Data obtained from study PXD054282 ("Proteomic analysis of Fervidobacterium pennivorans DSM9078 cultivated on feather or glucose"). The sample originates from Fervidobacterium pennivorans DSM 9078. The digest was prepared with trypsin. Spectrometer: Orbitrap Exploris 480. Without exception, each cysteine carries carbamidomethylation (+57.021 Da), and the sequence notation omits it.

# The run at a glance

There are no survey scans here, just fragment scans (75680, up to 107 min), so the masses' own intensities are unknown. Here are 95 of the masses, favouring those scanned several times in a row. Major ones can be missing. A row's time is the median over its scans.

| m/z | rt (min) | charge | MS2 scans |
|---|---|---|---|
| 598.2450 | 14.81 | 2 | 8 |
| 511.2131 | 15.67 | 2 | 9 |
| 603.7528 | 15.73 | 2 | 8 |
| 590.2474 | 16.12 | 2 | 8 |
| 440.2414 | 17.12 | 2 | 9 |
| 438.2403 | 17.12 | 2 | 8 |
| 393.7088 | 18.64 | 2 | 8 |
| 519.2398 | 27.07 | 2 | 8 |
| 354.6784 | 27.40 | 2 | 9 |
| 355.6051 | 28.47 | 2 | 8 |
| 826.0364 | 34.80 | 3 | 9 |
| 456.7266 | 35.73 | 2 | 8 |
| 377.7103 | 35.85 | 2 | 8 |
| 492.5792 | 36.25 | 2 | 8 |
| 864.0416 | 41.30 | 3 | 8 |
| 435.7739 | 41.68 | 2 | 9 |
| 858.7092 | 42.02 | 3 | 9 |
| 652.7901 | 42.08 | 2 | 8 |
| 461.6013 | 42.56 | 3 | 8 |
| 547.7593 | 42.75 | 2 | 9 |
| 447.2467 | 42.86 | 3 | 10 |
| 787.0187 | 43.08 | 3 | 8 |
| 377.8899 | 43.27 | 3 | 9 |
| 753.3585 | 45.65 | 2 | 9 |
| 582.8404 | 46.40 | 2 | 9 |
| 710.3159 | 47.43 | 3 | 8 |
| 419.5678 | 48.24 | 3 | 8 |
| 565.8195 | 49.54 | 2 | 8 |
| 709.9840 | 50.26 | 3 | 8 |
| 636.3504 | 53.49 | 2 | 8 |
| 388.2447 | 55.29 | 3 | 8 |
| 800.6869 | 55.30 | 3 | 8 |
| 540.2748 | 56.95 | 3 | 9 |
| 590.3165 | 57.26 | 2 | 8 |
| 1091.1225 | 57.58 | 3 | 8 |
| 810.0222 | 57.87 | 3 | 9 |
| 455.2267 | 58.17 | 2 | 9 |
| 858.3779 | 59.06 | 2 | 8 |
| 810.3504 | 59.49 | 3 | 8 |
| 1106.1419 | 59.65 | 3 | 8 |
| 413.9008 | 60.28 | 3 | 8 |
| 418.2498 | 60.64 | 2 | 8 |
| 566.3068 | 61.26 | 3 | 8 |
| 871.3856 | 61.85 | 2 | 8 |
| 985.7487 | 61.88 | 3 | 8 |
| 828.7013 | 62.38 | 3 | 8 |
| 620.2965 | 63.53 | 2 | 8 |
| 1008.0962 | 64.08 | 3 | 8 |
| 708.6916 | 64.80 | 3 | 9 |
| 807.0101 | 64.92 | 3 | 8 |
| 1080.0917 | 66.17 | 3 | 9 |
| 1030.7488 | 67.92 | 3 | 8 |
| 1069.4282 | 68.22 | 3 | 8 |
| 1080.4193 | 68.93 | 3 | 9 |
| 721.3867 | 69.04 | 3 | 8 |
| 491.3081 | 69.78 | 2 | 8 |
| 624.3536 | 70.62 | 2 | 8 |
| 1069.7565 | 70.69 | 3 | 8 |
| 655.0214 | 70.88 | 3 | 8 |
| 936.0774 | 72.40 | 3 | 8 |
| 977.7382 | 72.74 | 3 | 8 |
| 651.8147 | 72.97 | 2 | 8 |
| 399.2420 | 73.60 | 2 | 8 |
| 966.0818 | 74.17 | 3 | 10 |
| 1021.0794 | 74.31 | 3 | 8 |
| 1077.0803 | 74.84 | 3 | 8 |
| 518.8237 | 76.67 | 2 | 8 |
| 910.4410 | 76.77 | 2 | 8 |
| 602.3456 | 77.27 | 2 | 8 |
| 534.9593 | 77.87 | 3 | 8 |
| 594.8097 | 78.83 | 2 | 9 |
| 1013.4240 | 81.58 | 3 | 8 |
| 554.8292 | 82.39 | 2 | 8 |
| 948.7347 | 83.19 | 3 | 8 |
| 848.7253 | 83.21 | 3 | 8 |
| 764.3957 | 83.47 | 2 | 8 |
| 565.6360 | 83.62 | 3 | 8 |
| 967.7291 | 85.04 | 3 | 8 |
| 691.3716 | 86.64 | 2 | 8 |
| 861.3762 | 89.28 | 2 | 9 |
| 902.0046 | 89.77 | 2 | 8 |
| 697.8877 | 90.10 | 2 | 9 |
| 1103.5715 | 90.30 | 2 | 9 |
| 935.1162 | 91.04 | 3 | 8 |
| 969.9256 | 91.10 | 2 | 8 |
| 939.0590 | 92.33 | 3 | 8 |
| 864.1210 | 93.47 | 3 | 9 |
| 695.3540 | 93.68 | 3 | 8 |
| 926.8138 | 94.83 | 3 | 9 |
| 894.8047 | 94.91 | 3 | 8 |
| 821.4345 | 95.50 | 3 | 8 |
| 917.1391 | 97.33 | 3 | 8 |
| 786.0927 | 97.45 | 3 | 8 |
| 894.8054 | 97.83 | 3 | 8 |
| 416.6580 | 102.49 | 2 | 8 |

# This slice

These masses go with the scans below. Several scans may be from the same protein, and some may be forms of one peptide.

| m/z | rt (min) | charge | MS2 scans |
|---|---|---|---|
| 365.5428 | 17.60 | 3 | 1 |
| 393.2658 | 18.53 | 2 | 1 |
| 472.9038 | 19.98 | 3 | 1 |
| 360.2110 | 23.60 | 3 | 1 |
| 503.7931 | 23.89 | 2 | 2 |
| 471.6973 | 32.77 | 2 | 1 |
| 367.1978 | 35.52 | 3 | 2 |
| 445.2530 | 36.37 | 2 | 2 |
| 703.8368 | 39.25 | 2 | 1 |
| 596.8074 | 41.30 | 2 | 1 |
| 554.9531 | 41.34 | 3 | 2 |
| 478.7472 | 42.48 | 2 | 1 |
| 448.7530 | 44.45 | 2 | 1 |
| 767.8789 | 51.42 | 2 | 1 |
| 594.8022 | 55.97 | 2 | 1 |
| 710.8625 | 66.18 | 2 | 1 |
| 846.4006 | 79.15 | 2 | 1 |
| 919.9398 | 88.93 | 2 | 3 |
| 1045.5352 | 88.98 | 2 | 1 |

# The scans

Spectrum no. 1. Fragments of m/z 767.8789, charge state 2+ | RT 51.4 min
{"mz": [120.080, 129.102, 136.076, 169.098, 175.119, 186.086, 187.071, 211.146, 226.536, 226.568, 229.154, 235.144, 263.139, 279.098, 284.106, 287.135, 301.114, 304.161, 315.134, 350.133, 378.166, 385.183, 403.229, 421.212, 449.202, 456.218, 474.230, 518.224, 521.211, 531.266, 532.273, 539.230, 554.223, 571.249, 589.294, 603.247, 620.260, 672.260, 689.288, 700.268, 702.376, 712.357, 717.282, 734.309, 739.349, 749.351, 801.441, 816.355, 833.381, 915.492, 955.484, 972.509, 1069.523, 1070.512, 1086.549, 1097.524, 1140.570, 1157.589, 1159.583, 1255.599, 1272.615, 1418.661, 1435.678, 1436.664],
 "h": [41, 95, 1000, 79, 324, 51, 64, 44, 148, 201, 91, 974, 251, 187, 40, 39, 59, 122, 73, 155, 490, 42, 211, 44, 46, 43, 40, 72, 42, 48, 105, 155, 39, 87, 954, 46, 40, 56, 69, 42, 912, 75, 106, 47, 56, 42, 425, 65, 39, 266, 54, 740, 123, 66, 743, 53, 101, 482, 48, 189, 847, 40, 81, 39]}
Peptide call: VYDANGNVIGEVER
Confidence: 0.99
Alternatives: nothing close
What each peak is:
y1: 175.119
y2: 304.161
y3: 403.229
y4: 532.273
y5: 589.294
y6: 702.376
y7: 801.441
y8: 915.492
y9: 972.509
y10: 1086.549
y11: 1157.589
y12: 1272.615
y13: 1435.678
b2: 263.139
b3: 378.166
b4: 449.202
b6: 620.260
b7: 734.309
b8: 833.381
y2-NH3: 287.135
y9-NH3: 955.484
y10-NH3: 1069.523
y11-NH3: 1140.570
y12-NH3: 1255.599
y13-NH3: 1418.661
b7-NH3: 717.282
b8-NH3: 816.355
a2: 235.144
internal AN: 186.086
internal DA: 187.071
internal YD: 279.098
internal DAN: 301.114
internal YDA: 350.133
internal NGNV: 385.183
imm. Y: 136.076

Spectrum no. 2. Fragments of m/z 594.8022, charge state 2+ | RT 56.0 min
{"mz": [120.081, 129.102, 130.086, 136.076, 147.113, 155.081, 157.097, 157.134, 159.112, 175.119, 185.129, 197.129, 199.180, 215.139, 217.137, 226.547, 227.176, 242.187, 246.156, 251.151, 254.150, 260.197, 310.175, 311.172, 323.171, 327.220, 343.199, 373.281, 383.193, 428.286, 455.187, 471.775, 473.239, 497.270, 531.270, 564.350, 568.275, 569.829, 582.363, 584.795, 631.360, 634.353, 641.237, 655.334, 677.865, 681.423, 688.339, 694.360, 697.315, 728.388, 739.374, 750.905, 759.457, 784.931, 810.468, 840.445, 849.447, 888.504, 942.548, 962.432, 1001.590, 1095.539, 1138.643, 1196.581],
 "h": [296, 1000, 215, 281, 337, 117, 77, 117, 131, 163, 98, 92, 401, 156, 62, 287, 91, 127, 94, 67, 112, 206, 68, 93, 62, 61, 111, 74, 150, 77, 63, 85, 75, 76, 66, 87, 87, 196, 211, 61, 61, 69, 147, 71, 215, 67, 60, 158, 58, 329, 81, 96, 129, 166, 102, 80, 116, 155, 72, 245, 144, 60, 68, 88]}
Peptide call: IISEMAAYYK
Confidence: 0.65
Alternatives: nothing close
What each peak is:
y1: 147.113
y2: 310.175
y3: 473.239
y8: 962.432
b2: 227.176
y1-H2O: 129.102
y1-NH3: 130.086
a2: 199.180
imm. Y: 136.076

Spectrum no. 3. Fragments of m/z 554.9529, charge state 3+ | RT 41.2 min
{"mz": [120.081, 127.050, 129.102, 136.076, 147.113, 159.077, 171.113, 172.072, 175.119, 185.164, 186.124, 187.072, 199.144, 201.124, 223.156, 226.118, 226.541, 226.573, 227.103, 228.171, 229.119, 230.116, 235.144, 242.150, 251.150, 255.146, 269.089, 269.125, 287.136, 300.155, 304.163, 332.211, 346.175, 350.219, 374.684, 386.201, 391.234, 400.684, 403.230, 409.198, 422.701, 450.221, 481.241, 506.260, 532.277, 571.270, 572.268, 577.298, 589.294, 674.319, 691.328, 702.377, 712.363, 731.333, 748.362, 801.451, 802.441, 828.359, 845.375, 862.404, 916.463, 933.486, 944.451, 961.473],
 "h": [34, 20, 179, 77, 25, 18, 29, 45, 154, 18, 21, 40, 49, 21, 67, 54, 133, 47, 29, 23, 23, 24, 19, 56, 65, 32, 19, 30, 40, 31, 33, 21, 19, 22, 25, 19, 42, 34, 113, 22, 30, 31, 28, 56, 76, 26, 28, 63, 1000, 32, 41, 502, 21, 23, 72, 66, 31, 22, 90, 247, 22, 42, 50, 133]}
Against scan 1, this peptide measures about 128.09 Da heavier. The peaks in common include that scan's y1, y2, y3, y4, y5, y6 and y7. Shifted by that mass: scan 1's b2 to 391.234 (b3 here), b3 to 506.260 (b4 here), b4 to 577.298 (b5 here), b6 to 748.362 (b7 here), b7 to 862.404 (b8 here).
Peptide call: KVYDANGNVIGEVER
Confidence: 0.99
Alternatives: nothing close
What each peak is:
y1: 175.119
y2: 304.163
y3: 403.230
y4: 532.277
y5: 589.294
y6: 702.377
y7: 801.451
b2: 228.171
b3: 391.234
b4: 506.260
b5: 577.298
b6++: 346.175
b7: 748.362
b7++: 374.684
b8: 862.404
b9: 961.473
b9++: 481.241
y2-NH3: 287.136
y3-NH3: 386.201
y5-NH3: 572.268
b6-NH3: 674.319
b7-NH3: 731.333
b8-NH3: 845.375
b8-H2O++: 422.701
b9-NH3: 944.451
internal DA-CO: 159.077
internal IG: 171.113
internal NG: 172.072
internal DA: 187.072
internal EV-CO: 201.124
internal EV: 229.119
internal IGE: 300.155
imm. Y: 136.076

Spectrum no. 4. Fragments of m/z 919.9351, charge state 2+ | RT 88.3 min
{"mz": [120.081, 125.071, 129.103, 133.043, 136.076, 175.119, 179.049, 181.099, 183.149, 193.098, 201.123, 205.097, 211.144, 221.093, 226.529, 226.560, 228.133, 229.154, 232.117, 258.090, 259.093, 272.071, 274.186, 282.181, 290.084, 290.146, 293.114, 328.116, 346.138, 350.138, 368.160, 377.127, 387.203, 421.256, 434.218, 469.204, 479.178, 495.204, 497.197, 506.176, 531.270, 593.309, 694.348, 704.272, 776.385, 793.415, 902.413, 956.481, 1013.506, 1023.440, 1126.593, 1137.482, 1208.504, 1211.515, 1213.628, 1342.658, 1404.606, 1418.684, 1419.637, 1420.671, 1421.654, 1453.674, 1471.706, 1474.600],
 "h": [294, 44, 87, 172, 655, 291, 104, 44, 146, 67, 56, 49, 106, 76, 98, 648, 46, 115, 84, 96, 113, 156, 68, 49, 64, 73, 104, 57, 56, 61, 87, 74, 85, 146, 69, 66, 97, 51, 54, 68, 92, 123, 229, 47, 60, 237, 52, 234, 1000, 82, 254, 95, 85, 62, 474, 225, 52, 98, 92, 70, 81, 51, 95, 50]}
Peptide call: FGYEESIGYVTGDFVR
Confidence: 0.99
Alternatives: nothing close
What each peak is:
y1: 175.119
y2: 274.186
y3: 421.256
y5: 593.309
y6: 694.348
y7: 793.415
y8: 956.481
y9: 1013.506
y10: 1126.593
y11: 1213.628
y12: 1342.658
y13: 1471.706
b2: 205.097
b3: 368.160
b4: 497.197
y7-NH3: 776.385
y13-H2O: 1453.674
internal GY-CO: 193.098
internal SI: 201.123
internal GY: 221.093
internal EE: 259.093
internal YE: 293.114
internal GYEE: 479.178
imm. F: 120.081
imm. Y: 136.076

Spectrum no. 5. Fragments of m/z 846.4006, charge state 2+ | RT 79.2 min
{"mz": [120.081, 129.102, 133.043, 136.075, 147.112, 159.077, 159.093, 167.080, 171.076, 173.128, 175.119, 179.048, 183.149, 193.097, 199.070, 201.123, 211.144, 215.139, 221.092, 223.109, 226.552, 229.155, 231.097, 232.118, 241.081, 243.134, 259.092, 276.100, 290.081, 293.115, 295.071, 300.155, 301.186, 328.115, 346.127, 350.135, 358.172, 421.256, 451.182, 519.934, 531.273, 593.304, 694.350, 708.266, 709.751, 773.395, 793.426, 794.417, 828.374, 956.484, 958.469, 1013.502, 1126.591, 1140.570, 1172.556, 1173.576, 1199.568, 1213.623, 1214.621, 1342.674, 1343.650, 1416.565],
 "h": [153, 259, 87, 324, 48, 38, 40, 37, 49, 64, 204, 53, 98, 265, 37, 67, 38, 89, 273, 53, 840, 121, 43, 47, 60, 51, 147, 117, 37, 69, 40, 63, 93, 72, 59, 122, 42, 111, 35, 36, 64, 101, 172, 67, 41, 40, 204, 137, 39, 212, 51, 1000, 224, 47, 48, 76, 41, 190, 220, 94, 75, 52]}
Against scan 4, this peptide measures about 147.07 Da lighter. The peaks in common include scan 4's y5, y6, y7, y8, y9, y10, y11 and y12. Moved by the same mass: that scan's b3 to 221.092 (b2 here), b4 to 350.135 (b3 here).
Peptide call: GYEESIGYVTGDFVR
Confidence: 0.99
Alternatives: nothing close
What each peak is:
y1: 175.119
y3: 421.256
y5: 593.304
y6: 694.350
y7: 793.426
y8: 956.484
y9: 1013.502
y10: 1126.591
y11: 1213.623
y12: 1342.674
b2: 221.092
b3: 350.135
a2: 193.097
internal TG: 159.077
internal SI-CO: 173.128
internal SI: 201.123
internal EE-CO: 231.097
internal EE-H2O: 241.081
internal EE: 259.092
internal YE: 293.115
internal EES-H2O: 328.115
internal EES: 346.127
imm. F: 120.081
imm. Y: 136.075
y11 isotope: 1214.621

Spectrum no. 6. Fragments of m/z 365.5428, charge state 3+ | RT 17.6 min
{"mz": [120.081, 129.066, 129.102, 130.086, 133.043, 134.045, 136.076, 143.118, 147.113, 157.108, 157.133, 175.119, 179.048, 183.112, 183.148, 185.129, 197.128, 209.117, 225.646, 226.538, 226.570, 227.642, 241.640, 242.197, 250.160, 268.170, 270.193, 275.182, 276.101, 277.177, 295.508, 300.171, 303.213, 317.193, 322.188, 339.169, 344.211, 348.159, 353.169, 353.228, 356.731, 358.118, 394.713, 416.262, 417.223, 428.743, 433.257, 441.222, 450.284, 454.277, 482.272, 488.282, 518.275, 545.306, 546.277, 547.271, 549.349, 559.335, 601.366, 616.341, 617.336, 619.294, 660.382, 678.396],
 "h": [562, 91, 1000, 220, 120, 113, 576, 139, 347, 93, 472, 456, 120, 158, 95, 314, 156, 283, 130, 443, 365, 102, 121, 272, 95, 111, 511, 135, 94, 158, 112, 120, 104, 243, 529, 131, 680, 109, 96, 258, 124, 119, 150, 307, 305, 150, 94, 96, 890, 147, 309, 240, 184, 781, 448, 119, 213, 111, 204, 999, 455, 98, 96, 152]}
Peptide call: RIM[Oxidation]EVFRK
Confidence: 0.99
Alternatives: nothing close
What each peak is:
y1: 147.113
y2: 303.213
y3: 450.284
y3++: 225.646
y4: 549.349
y4++: 275.182
y5: 678.396
b2: 270.193
b3: 417.223
b3++: 209.117
b4: 546.277
y1-H2O: 129.102
y1-NH3: 130.086
y3-NH3: 433.257
y5-H2O: 660.382
b3-CH4SO: 353.228
b4-CH4SO: 482.272
a2: 242.197
a4: 518.275
parent-CH4SO+++: 344.211
imm. F: 120.081

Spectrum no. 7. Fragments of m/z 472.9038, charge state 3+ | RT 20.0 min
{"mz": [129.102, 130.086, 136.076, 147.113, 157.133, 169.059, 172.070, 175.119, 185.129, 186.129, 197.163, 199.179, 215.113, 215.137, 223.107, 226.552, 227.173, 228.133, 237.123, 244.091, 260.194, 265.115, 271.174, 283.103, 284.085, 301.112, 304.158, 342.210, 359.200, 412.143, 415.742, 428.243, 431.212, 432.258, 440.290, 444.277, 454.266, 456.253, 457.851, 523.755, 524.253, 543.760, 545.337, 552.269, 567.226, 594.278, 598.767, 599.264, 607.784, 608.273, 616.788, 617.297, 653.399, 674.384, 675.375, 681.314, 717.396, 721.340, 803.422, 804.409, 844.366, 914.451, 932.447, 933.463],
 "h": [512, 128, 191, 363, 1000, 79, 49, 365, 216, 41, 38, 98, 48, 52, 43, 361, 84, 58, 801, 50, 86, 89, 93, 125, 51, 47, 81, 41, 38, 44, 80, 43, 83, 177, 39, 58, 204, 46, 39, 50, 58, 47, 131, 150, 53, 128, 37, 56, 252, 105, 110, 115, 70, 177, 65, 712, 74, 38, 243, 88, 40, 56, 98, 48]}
Peptide call: AIEGNEEEIKER
Confidence: 0.99
Alternatives: nothing close
What each peak is:
y1: 175.119
y2: 304.158
y3: 432.258
y4: 545.337
y5: 674.384
y6: 803.422
y8++: 523.755
y9++: 552.269
y10++: 616.788
b2: 185.129
y7-H2O: 914.451
y9-NH3++: 543.760
y10-H2O++: 607.784
y10-NH3++: 608.273
a2: 157.133
internal EGN-H2O: 283.103
internal EGN: 301.112
b2 isotope: 186.129
y8++ isotope: 524.253

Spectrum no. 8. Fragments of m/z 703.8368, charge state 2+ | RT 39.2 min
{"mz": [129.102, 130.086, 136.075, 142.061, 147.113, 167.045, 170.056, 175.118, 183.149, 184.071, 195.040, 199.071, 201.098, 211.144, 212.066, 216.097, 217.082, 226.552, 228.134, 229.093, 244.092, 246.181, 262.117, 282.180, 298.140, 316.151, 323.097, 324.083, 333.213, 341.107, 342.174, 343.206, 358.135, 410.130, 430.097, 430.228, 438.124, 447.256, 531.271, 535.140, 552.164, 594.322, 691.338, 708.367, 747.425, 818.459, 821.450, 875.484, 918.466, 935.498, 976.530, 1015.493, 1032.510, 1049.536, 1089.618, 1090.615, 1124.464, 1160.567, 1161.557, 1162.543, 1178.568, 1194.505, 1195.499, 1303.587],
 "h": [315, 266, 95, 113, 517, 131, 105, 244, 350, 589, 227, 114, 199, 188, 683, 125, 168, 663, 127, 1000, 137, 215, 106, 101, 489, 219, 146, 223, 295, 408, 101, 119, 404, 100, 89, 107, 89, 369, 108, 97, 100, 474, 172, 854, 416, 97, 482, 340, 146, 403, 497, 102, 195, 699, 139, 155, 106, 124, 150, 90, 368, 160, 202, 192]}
Peptide call: NNENNLNFNSVK
Confidence: 0.99
Alternatives: nothing close
What each peak is:
y1: 147.113
y2: 246.181
y3: 333.213
y4: 447.256
y5: 594.322
y6: 708.367
y7: 821.450
y8: 935.498
y9: 1049.536
y10: 1178.568
b2: 229.093
b3: 358.135
y1-H2O: 129.102
y1-NH3: 130.086
y4-NH3: 430.228
y6-NH3: 691.338
y8-NH3: 918.466
y9-NH3: 1032.510
y10-H2O: 1160.567
y10-NH3: 1161.557
b2-NH3: 212.066
b3-NH3: 341.107
a2: 201.098
internal NE-CO: 216.097
internal NL: 228.134
internal NE: 244.092
internal NF: 262.117
internal NNL: 342.174

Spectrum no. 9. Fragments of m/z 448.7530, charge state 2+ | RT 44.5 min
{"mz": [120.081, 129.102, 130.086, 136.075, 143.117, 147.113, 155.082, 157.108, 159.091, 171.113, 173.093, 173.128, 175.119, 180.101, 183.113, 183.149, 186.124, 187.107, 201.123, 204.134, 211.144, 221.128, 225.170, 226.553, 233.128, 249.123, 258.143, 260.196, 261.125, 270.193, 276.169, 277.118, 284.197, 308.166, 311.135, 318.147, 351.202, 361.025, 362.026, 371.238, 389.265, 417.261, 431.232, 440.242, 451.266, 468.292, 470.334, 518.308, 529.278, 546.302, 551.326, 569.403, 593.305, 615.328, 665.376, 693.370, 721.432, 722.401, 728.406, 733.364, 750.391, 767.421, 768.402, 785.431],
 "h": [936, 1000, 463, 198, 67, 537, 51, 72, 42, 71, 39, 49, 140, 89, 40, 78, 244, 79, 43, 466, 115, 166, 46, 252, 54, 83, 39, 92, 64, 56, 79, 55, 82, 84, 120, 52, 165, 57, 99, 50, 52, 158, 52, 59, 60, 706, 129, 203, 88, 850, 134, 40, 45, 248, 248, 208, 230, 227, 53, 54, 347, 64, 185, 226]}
Peptide call: RLFEFGK
Confidence: 0.99
Alternatives: nothing close
What each peak is:
y1: 147.113
y2: 204.134
y3: 351.202
b2: 270.193
b3: 417.261
b4: 546.302
b5: 693.370
b6: 750.391
y1-H2O: 129.102
y1-NH3: 130.086
y2-H2O: 186.124
y2-NH3: 187.107
b4-NH3: 529.278
b6-NH3: 733.364
a3: 389.265
a4: 518.308
a5: 665.376
a6: 722.401
parent-NH3++: 440.242
internal FE-CO: 249.123
internal FE: 277.118
imm. F: 120.081

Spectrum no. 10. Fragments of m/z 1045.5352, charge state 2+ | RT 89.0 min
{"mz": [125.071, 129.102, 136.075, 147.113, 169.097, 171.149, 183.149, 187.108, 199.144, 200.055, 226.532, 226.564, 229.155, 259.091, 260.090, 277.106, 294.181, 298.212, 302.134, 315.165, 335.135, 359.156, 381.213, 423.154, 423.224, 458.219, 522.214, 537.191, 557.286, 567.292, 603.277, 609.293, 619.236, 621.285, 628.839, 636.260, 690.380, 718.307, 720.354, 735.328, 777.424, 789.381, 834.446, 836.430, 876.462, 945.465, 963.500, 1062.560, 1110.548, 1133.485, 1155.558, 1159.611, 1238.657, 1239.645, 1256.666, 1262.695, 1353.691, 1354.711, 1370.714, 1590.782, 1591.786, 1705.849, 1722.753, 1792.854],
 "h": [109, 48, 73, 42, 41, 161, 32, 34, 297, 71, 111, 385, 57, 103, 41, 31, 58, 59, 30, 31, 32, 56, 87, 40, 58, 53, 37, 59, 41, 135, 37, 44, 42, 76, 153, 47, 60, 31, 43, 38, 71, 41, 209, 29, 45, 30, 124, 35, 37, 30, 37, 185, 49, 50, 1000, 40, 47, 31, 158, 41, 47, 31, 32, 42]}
Peptide call: VVVSDGYNPPVEGPIWSFK
Confidence: 0.99
Alternatives: nothing close
What each peak is:
y1: 147.113
y2: 294.181
y3: 381.213
y4: 567.292
y6: 777.424
y7: 834.446
y8: 963.500
y9: 1062.560
y10: 1159.611
y11: 1256.666
y11++: 628.839
y12: 1370.714
y14: 1590.782
y16: 1792.854
b2: 199.144
b3: 298.212
b6: 557.286
b7: 720.354
y1-H2O: 129.102
y11-H2O: 1238.657
y11-NH3: 1239.645
y12-NH3: 1353.691
b11-NH3: 1110.548
a2: 171.149
internal VS-H2O: 169.097
internal VS: 187.108
internal SDG: 260.090
internal VSD: 302.134
internal GYN: 335.135
internal VSDG: 359.156
internal PPVE: 423.224
imm. Y: 136.075
y14 isotope: 1591.786

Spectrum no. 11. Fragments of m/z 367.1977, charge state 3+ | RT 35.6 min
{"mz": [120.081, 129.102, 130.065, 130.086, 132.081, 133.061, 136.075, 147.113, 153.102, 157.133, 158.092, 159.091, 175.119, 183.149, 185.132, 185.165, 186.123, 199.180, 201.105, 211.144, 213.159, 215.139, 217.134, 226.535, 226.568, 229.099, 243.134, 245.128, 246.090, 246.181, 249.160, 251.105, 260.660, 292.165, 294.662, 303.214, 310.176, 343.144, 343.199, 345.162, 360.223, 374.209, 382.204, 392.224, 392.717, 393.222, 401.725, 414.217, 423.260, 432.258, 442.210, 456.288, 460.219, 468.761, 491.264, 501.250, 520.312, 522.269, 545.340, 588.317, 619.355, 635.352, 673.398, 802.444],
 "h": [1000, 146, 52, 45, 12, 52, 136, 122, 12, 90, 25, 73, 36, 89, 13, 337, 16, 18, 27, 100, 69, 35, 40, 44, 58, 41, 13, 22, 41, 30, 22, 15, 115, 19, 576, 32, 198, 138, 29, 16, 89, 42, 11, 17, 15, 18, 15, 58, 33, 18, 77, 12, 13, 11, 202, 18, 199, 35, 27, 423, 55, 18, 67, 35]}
Peptide call: YIDYLERK
Confidence: 0.90
Alternatives: nothing close
What each peak is:
y1: 147.113
y2: 303.214
y3: 432.258
y4: 545.340
y7++: 468.761
y1-H2O: 129.102
y1-NH3: 130.086
a2: 249.160
imm. Y: 136.075

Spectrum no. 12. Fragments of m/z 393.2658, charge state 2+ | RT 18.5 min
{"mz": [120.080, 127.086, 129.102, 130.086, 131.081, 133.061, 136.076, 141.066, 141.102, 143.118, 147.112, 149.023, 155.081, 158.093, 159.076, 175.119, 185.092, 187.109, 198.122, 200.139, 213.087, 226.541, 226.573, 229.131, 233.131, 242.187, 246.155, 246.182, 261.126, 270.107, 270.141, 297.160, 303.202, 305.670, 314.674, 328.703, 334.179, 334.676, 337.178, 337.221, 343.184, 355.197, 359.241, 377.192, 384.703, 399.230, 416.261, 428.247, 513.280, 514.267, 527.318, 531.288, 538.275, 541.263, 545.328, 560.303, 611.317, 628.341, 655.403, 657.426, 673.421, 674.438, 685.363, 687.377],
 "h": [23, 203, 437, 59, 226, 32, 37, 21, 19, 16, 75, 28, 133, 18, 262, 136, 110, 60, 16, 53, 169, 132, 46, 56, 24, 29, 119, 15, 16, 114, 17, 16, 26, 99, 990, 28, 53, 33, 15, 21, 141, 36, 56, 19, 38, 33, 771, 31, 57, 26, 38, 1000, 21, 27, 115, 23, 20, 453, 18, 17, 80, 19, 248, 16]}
Peptide call: unidentified
Some peaks fit a peptide that may have been co-isolated: TGPDGIAR/2 at m/z 393.71, with b2 159.076, y1 175.119, y2 246.155, y3 359.241, y4 416.261, y5 531.288, b6 541.263, y6 628.341, y7 685.363

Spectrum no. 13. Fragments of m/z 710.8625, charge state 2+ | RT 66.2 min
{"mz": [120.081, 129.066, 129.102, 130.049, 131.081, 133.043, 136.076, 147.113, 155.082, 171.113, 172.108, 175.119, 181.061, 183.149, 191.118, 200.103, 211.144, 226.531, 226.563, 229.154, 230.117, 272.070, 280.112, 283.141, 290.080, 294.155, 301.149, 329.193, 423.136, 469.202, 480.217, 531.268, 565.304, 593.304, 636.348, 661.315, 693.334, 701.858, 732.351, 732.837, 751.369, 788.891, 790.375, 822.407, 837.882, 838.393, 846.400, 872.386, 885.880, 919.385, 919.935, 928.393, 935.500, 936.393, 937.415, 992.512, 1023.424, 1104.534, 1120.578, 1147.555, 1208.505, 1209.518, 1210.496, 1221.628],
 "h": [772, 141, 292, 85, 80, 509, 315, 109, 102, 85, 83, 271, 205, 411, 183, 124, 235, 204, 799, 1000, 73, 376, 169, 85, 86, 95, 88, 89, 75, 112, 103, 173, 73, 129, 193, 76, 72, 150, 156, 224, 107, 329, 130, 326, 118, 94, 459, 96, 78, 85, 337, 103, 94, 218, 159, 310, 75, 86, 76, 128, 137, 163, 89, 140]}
Peptide call: QATQGLADFINSR
Confidence: 0.99
Alternatives: nothing close
What each peak is:
y1: 175.119
y5: 636.348
y6: 751.369
y7: 822.407
y8: 935.500
y9: 992.512
y10: 1120.578
y11: 1221.628
b2: 200.103
b3: 301.149
b3-H2O: 283.141
b5-NH3: 469.202
a2: 172.108
parent-H2O++: 701.858
imm. F: 120.081

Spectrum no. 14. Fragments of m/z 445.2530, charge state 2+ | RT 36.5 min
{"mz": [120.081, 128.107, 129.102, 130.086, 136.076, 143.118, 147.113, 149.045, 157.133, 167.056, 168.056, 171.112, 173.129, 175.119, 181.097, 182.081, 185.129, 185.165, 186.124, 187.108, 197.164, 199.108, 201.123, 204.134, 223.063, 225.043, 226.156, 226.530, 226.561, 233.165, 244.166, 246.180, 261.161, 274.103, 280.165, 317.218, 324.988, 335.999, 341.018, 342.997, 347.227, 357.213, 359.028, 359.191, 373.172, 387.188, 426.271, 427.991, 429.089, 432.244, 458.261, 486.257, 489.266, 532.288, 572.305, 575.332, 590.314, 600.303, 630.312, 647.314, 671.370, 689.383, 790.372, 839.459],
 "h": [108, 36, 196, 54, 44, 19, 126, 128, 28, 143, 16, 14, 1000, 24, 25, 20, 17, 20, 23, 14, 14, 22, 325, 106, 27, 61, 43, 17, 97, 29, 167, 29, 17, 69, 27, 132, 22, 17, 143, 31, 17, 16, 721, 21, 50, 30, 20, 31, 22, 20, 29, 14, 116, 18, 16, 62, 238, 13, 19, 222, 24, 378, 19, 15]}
Peptide call: SIVTGDLGK
Confidence: 0.99
Alternatives: nothing close
What each peak is:
y1: 147.113
y2: 204.134
y3: 317.218
y4: 432.244
y5: 489.266
y6: 590.314
y7: 689.383
b2: 201.123
b5: 458.261
y1-H2O: 129.102
y1-NH3: 130.086
y2-H2O: 186.124
y2-NH3: 187.108
y6-H2O: 572.305
y7-H2O: 671.370
a2: 173.129
internal LG-CO: 143.118
internal LG: 171.112
internal TGD: 274.103
internal VTGD: 373.172
internal TGDL: 387.188

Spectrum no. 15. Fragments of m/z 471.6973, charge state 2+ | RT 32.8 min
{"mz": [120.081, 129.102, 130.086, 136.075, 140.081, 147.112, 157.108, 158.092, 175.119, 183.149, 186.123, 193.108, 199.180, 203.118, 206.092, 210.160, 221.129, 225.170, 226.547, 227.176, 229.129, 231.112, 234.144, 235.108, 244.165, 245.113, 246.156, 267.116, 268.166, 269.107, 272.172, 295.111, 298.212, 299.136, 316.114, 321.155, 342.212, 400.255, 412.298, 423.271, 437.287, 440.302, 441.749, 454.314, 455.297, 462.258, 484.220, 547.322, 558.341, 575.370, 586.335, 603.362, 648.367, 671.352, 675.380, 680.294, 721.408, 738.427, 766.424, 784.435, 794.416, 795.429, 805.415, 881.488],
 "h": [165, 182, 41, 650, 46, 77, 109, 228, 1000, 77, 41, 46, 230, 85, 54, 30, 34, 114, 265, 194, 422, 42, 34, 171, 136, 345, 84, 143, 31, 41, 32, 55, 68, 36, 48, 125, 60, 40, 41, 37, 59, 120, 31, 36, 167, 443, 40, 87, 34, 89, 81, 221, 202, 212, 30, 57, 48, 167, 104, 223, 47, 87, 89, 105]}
Peptide call: DFDEAMSK
Confidence: 0.45
Alternatives: nothing close
What each peak is:
y1: 147.112
y2: 234.144
y6: 680.294
y1-H2O: 129.102
y1-NH3: 130.086
a2: 235.108
imm. F: 120.081

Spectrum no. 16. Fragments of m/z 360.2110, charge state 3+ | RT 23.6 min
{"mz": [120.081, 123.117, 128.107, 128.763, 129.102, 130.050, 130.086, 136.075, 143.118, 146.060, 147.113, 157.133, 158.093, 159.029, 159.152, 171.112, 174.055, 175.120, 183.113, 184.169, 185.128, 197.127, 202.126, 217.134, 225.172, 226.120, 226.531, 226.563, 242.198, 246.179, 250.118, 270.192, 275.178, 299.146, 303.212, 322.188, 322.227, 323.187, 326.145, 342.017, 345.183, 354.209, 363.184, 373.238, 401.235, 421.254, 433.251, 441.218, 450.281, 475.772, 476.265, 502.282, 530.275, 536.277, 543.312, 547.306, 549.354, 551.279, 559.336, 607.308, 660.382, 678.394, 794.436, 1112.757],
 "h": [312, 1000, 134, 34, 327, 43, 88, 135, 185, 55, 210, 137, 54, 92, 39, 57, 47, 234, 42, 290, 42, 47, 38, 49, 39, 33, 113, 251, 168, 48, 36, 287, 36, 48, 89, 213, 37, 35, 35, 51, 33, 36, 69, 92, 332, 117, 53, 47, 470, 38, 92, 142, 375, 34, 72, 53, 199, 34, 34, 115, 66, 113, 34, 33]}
Compared with scan 6, the neutral mass is about 16.00 Da lighter. Recurring here: that scan's b2, y1, y2, y3, y4, y4++ and y5. Shifted by that mass: that scan's b3 to 401.235, b4 to 530.275.
Peptide call: RIMEVFRK
Confidence: 0.99
Alternatives: nothing close
What each peak is:
y1: 147.113
y2: 303.212
y3: 450.281
y4: 549.354
y4++: 275.178
y5: 678.394
b2: 270.192
b3: 401.235
b4: 530.275
y1-H2O: 129.102
y1-NH3: 130.086
y3-NH3: 433.251
y3-NH3++: 217.134
y5-H2O: 660.382
a2: 242.198
a3: 373.238
a4: 502.282
parent-H2O+++: 354.209
imm. F: 120.081

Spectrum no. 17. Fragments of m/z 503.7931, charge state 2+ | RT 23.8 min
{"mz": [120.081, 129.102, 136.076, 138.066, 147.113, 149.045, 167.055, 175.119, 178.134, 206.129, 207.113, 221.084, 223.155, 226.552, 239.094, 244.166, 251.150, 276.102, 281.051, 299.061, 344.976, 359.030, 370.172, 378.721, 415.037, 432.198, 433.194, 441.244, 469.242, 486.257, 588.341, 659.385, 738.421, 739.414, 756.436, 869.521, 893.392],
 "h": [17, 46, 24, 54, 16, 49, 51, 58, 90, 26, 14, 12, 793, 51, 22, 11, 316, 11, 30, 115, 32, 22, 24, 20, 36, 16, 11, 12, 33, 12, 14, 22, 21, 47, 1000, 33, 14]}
Peptide call: HIPASNVLR
Confidence: 0.99
Alternatives: nothing close
What each peak is:
y1: 175.119
y5: 588.341
y6: 659.385
y7: 756.436
y7++: 378.721
y8: 869.521
b2: 251.150
y7-H2O: 738.421
y7-NH3: 739.414
a2: 223.155
internal PASN: 370.172
internal PASNV: 469.242

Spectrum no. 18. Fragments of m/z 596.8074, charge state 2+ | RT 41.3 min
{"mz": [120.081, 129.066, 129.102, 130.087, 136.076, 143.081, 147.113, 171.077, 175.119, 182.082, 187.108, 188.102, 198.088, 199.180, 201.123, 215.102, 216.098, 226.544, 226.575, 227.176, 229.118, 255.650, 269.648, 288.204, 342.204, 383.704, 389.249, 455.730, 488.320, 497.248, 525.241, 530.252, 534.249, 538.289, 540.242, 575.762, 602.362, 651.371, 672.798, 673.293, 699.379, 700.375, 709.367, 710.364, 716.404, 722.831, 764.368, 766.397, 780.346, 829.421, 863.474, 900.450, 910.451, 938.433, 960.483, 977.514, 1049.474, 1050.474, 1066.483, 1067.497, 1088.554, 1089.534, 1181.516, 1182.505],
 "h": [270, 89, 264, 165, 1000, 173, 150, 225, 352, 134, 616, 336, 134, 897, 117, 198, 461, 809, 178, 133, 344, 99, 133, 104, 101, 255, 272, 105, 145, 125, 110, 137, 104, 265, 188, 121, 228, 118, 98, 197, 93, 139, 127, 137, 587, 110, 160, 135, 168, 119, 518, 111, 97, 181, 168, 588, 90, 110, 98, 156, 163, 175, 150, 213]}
Peptide call: NTNFNNVTLR
Confidence: 0.99
Alternatives: nothing close
What each peak is:
y1: 175.119
y2: 288.204
y3: 389.249
y4: 488.320
y5: 602.362
y6: 716.404
y7: 863.474
y8: 977.514
b2: 216.098
y6-NH3: 699.379
y8-NH3: 960.483
b2-H2O: 198.088
a2: 188.102
imm. F: 120.081

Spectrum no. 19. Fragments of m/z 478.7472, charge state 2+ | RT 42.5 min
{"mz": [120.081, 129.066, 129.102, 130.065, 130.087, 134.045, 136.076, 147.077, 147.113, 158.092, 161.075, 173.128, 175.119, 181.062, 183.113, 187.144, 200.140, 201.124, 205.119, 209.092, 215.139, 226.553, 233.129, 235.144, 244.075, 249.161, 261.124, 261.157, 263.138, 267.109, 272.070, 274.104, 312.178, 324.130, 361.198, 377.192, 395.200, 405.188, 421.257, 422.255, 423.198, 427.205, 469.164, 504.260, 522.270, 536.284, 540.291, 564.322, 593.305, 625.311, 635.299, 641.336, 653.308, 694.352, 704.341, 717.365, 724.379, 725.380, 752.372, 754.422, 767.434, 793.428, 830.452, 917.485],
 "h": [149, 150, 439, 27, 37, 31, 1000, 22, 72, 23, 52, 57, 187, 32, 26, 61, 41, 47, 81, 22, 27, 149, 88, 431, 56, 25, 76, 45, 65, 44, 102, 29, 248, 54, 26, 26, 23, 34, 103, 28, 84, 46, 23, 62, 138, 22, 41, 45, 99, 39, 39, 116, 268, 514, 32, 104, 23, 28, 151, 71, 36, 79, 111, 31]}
Against scan 5, the neutral mass is about 735.31 Da lighter. The peaks in common include that scan's y1, y3, y5, y6 and y7.
Peptide call: YVTGDFVR
Confidence: 0.99
Alternatives: nothing close
What each peak is:
y1: 175.119
y3: 421.257
y4: 536.284
y5: 593.305
y6: 694.352
y7: 793.428
b2: 263.138
y1-NH3: 158.092
a2: 235.144
internal VT-CO: 173.128
internal VT-H2O: 183.113
internal VT: 201.124
internal TGD: 274.104
imm. F: 120.081
imm. Y: 136.076

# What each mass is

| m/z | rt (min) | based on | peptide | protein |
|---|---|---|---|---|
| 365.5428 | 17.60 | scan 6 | RIM[Oxidation]EVFRK | Phosphomannomutase (H9UCY0) |
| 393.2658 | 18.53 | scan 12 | no label | - |
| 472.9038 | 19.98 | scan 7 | AIEGNEEEIKER | Phosphomannomutase (H9UCY0) |
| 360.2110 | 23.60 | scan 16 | RIMEVFRK | Phosphomannomutase (H9UCY0) |
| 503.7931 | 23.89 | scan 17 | HIPASNVLR | Phosphomannomutase (H9UCY0) |
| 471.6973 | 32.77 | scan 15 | DFDEAMSK (only a guess) | Phosphomannomutase (H9UCY0), if the peptide is right |
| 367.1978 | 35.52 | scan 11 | YIDYLERK | Phosphomannomutase (H9UCY0) |
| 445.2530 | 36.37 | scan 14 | SIVTGDLGK | Phosphomannomutase (H9UCY0) |
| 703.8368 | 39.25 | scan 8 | NNENNLNFNSVK | Fibronectin type III domain-containing protein (H9U9Q8) |
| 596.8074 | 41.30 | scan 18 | NTNFNNVTLR | Fibronectin type III domain-containing protein (H9U9Q8) |
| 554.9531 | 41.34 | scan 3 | KVYDANGNVIGEVER | Phosphomannomutase (H9UCY0) |
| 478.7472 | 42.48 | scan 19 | YVTGDFVR | Phosphomannomutase (H9UCY0) |
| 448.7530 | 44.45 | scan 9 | RLFEFGK | Fibronectin type III domain-containing protein (H9U9Q8) |
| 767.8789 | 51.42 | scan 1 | VYDANGNVIGEVER | Phosphomannomutase (H9UCY0) |
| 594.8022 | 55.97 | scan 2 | IISEMAAYYK (uncertain) | Phosphomannomutase (H9UCY0), if the peptide is right |
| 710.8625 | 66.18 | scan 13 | QATQGLADFINSR | Phosphomannomutase (H9UCY0) |
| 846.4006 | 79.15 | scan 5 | GYEESIGYVTGDFVR | Phosphomannomutase (H9UCY0) |
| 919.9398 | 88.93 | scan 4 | FGYEESIGYVTGDFVR | Phosphomannomutase (H9UCY0) |
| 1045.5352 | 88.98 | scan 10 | VVVSDGYNPPVEGPIWSFK | Fibronectin type III domain-containing protein (H9U9Q8) |

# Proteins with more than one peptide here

- Scans 1, 3, 4, 5, 6, 7, 11, 13, 14, 16, 17 and 19: 11 peptides of Phosphomannomutase (Ferpe_1295, H9UCY0). These scans cover residues 27-38, 68-80, 353-361, 396-411, 470-477 and 491-521 of its 573 residues. Scans 2 and 15 may belong here too.
- Scans 8, 9, 10 and 18: 4 peptides of Fibronectin type III domain-containing protein (Ferpe_0089, H9U9Q8). These scans cover residues 44-55, 491-497, 503-521 and 543-552 of its 733 residues.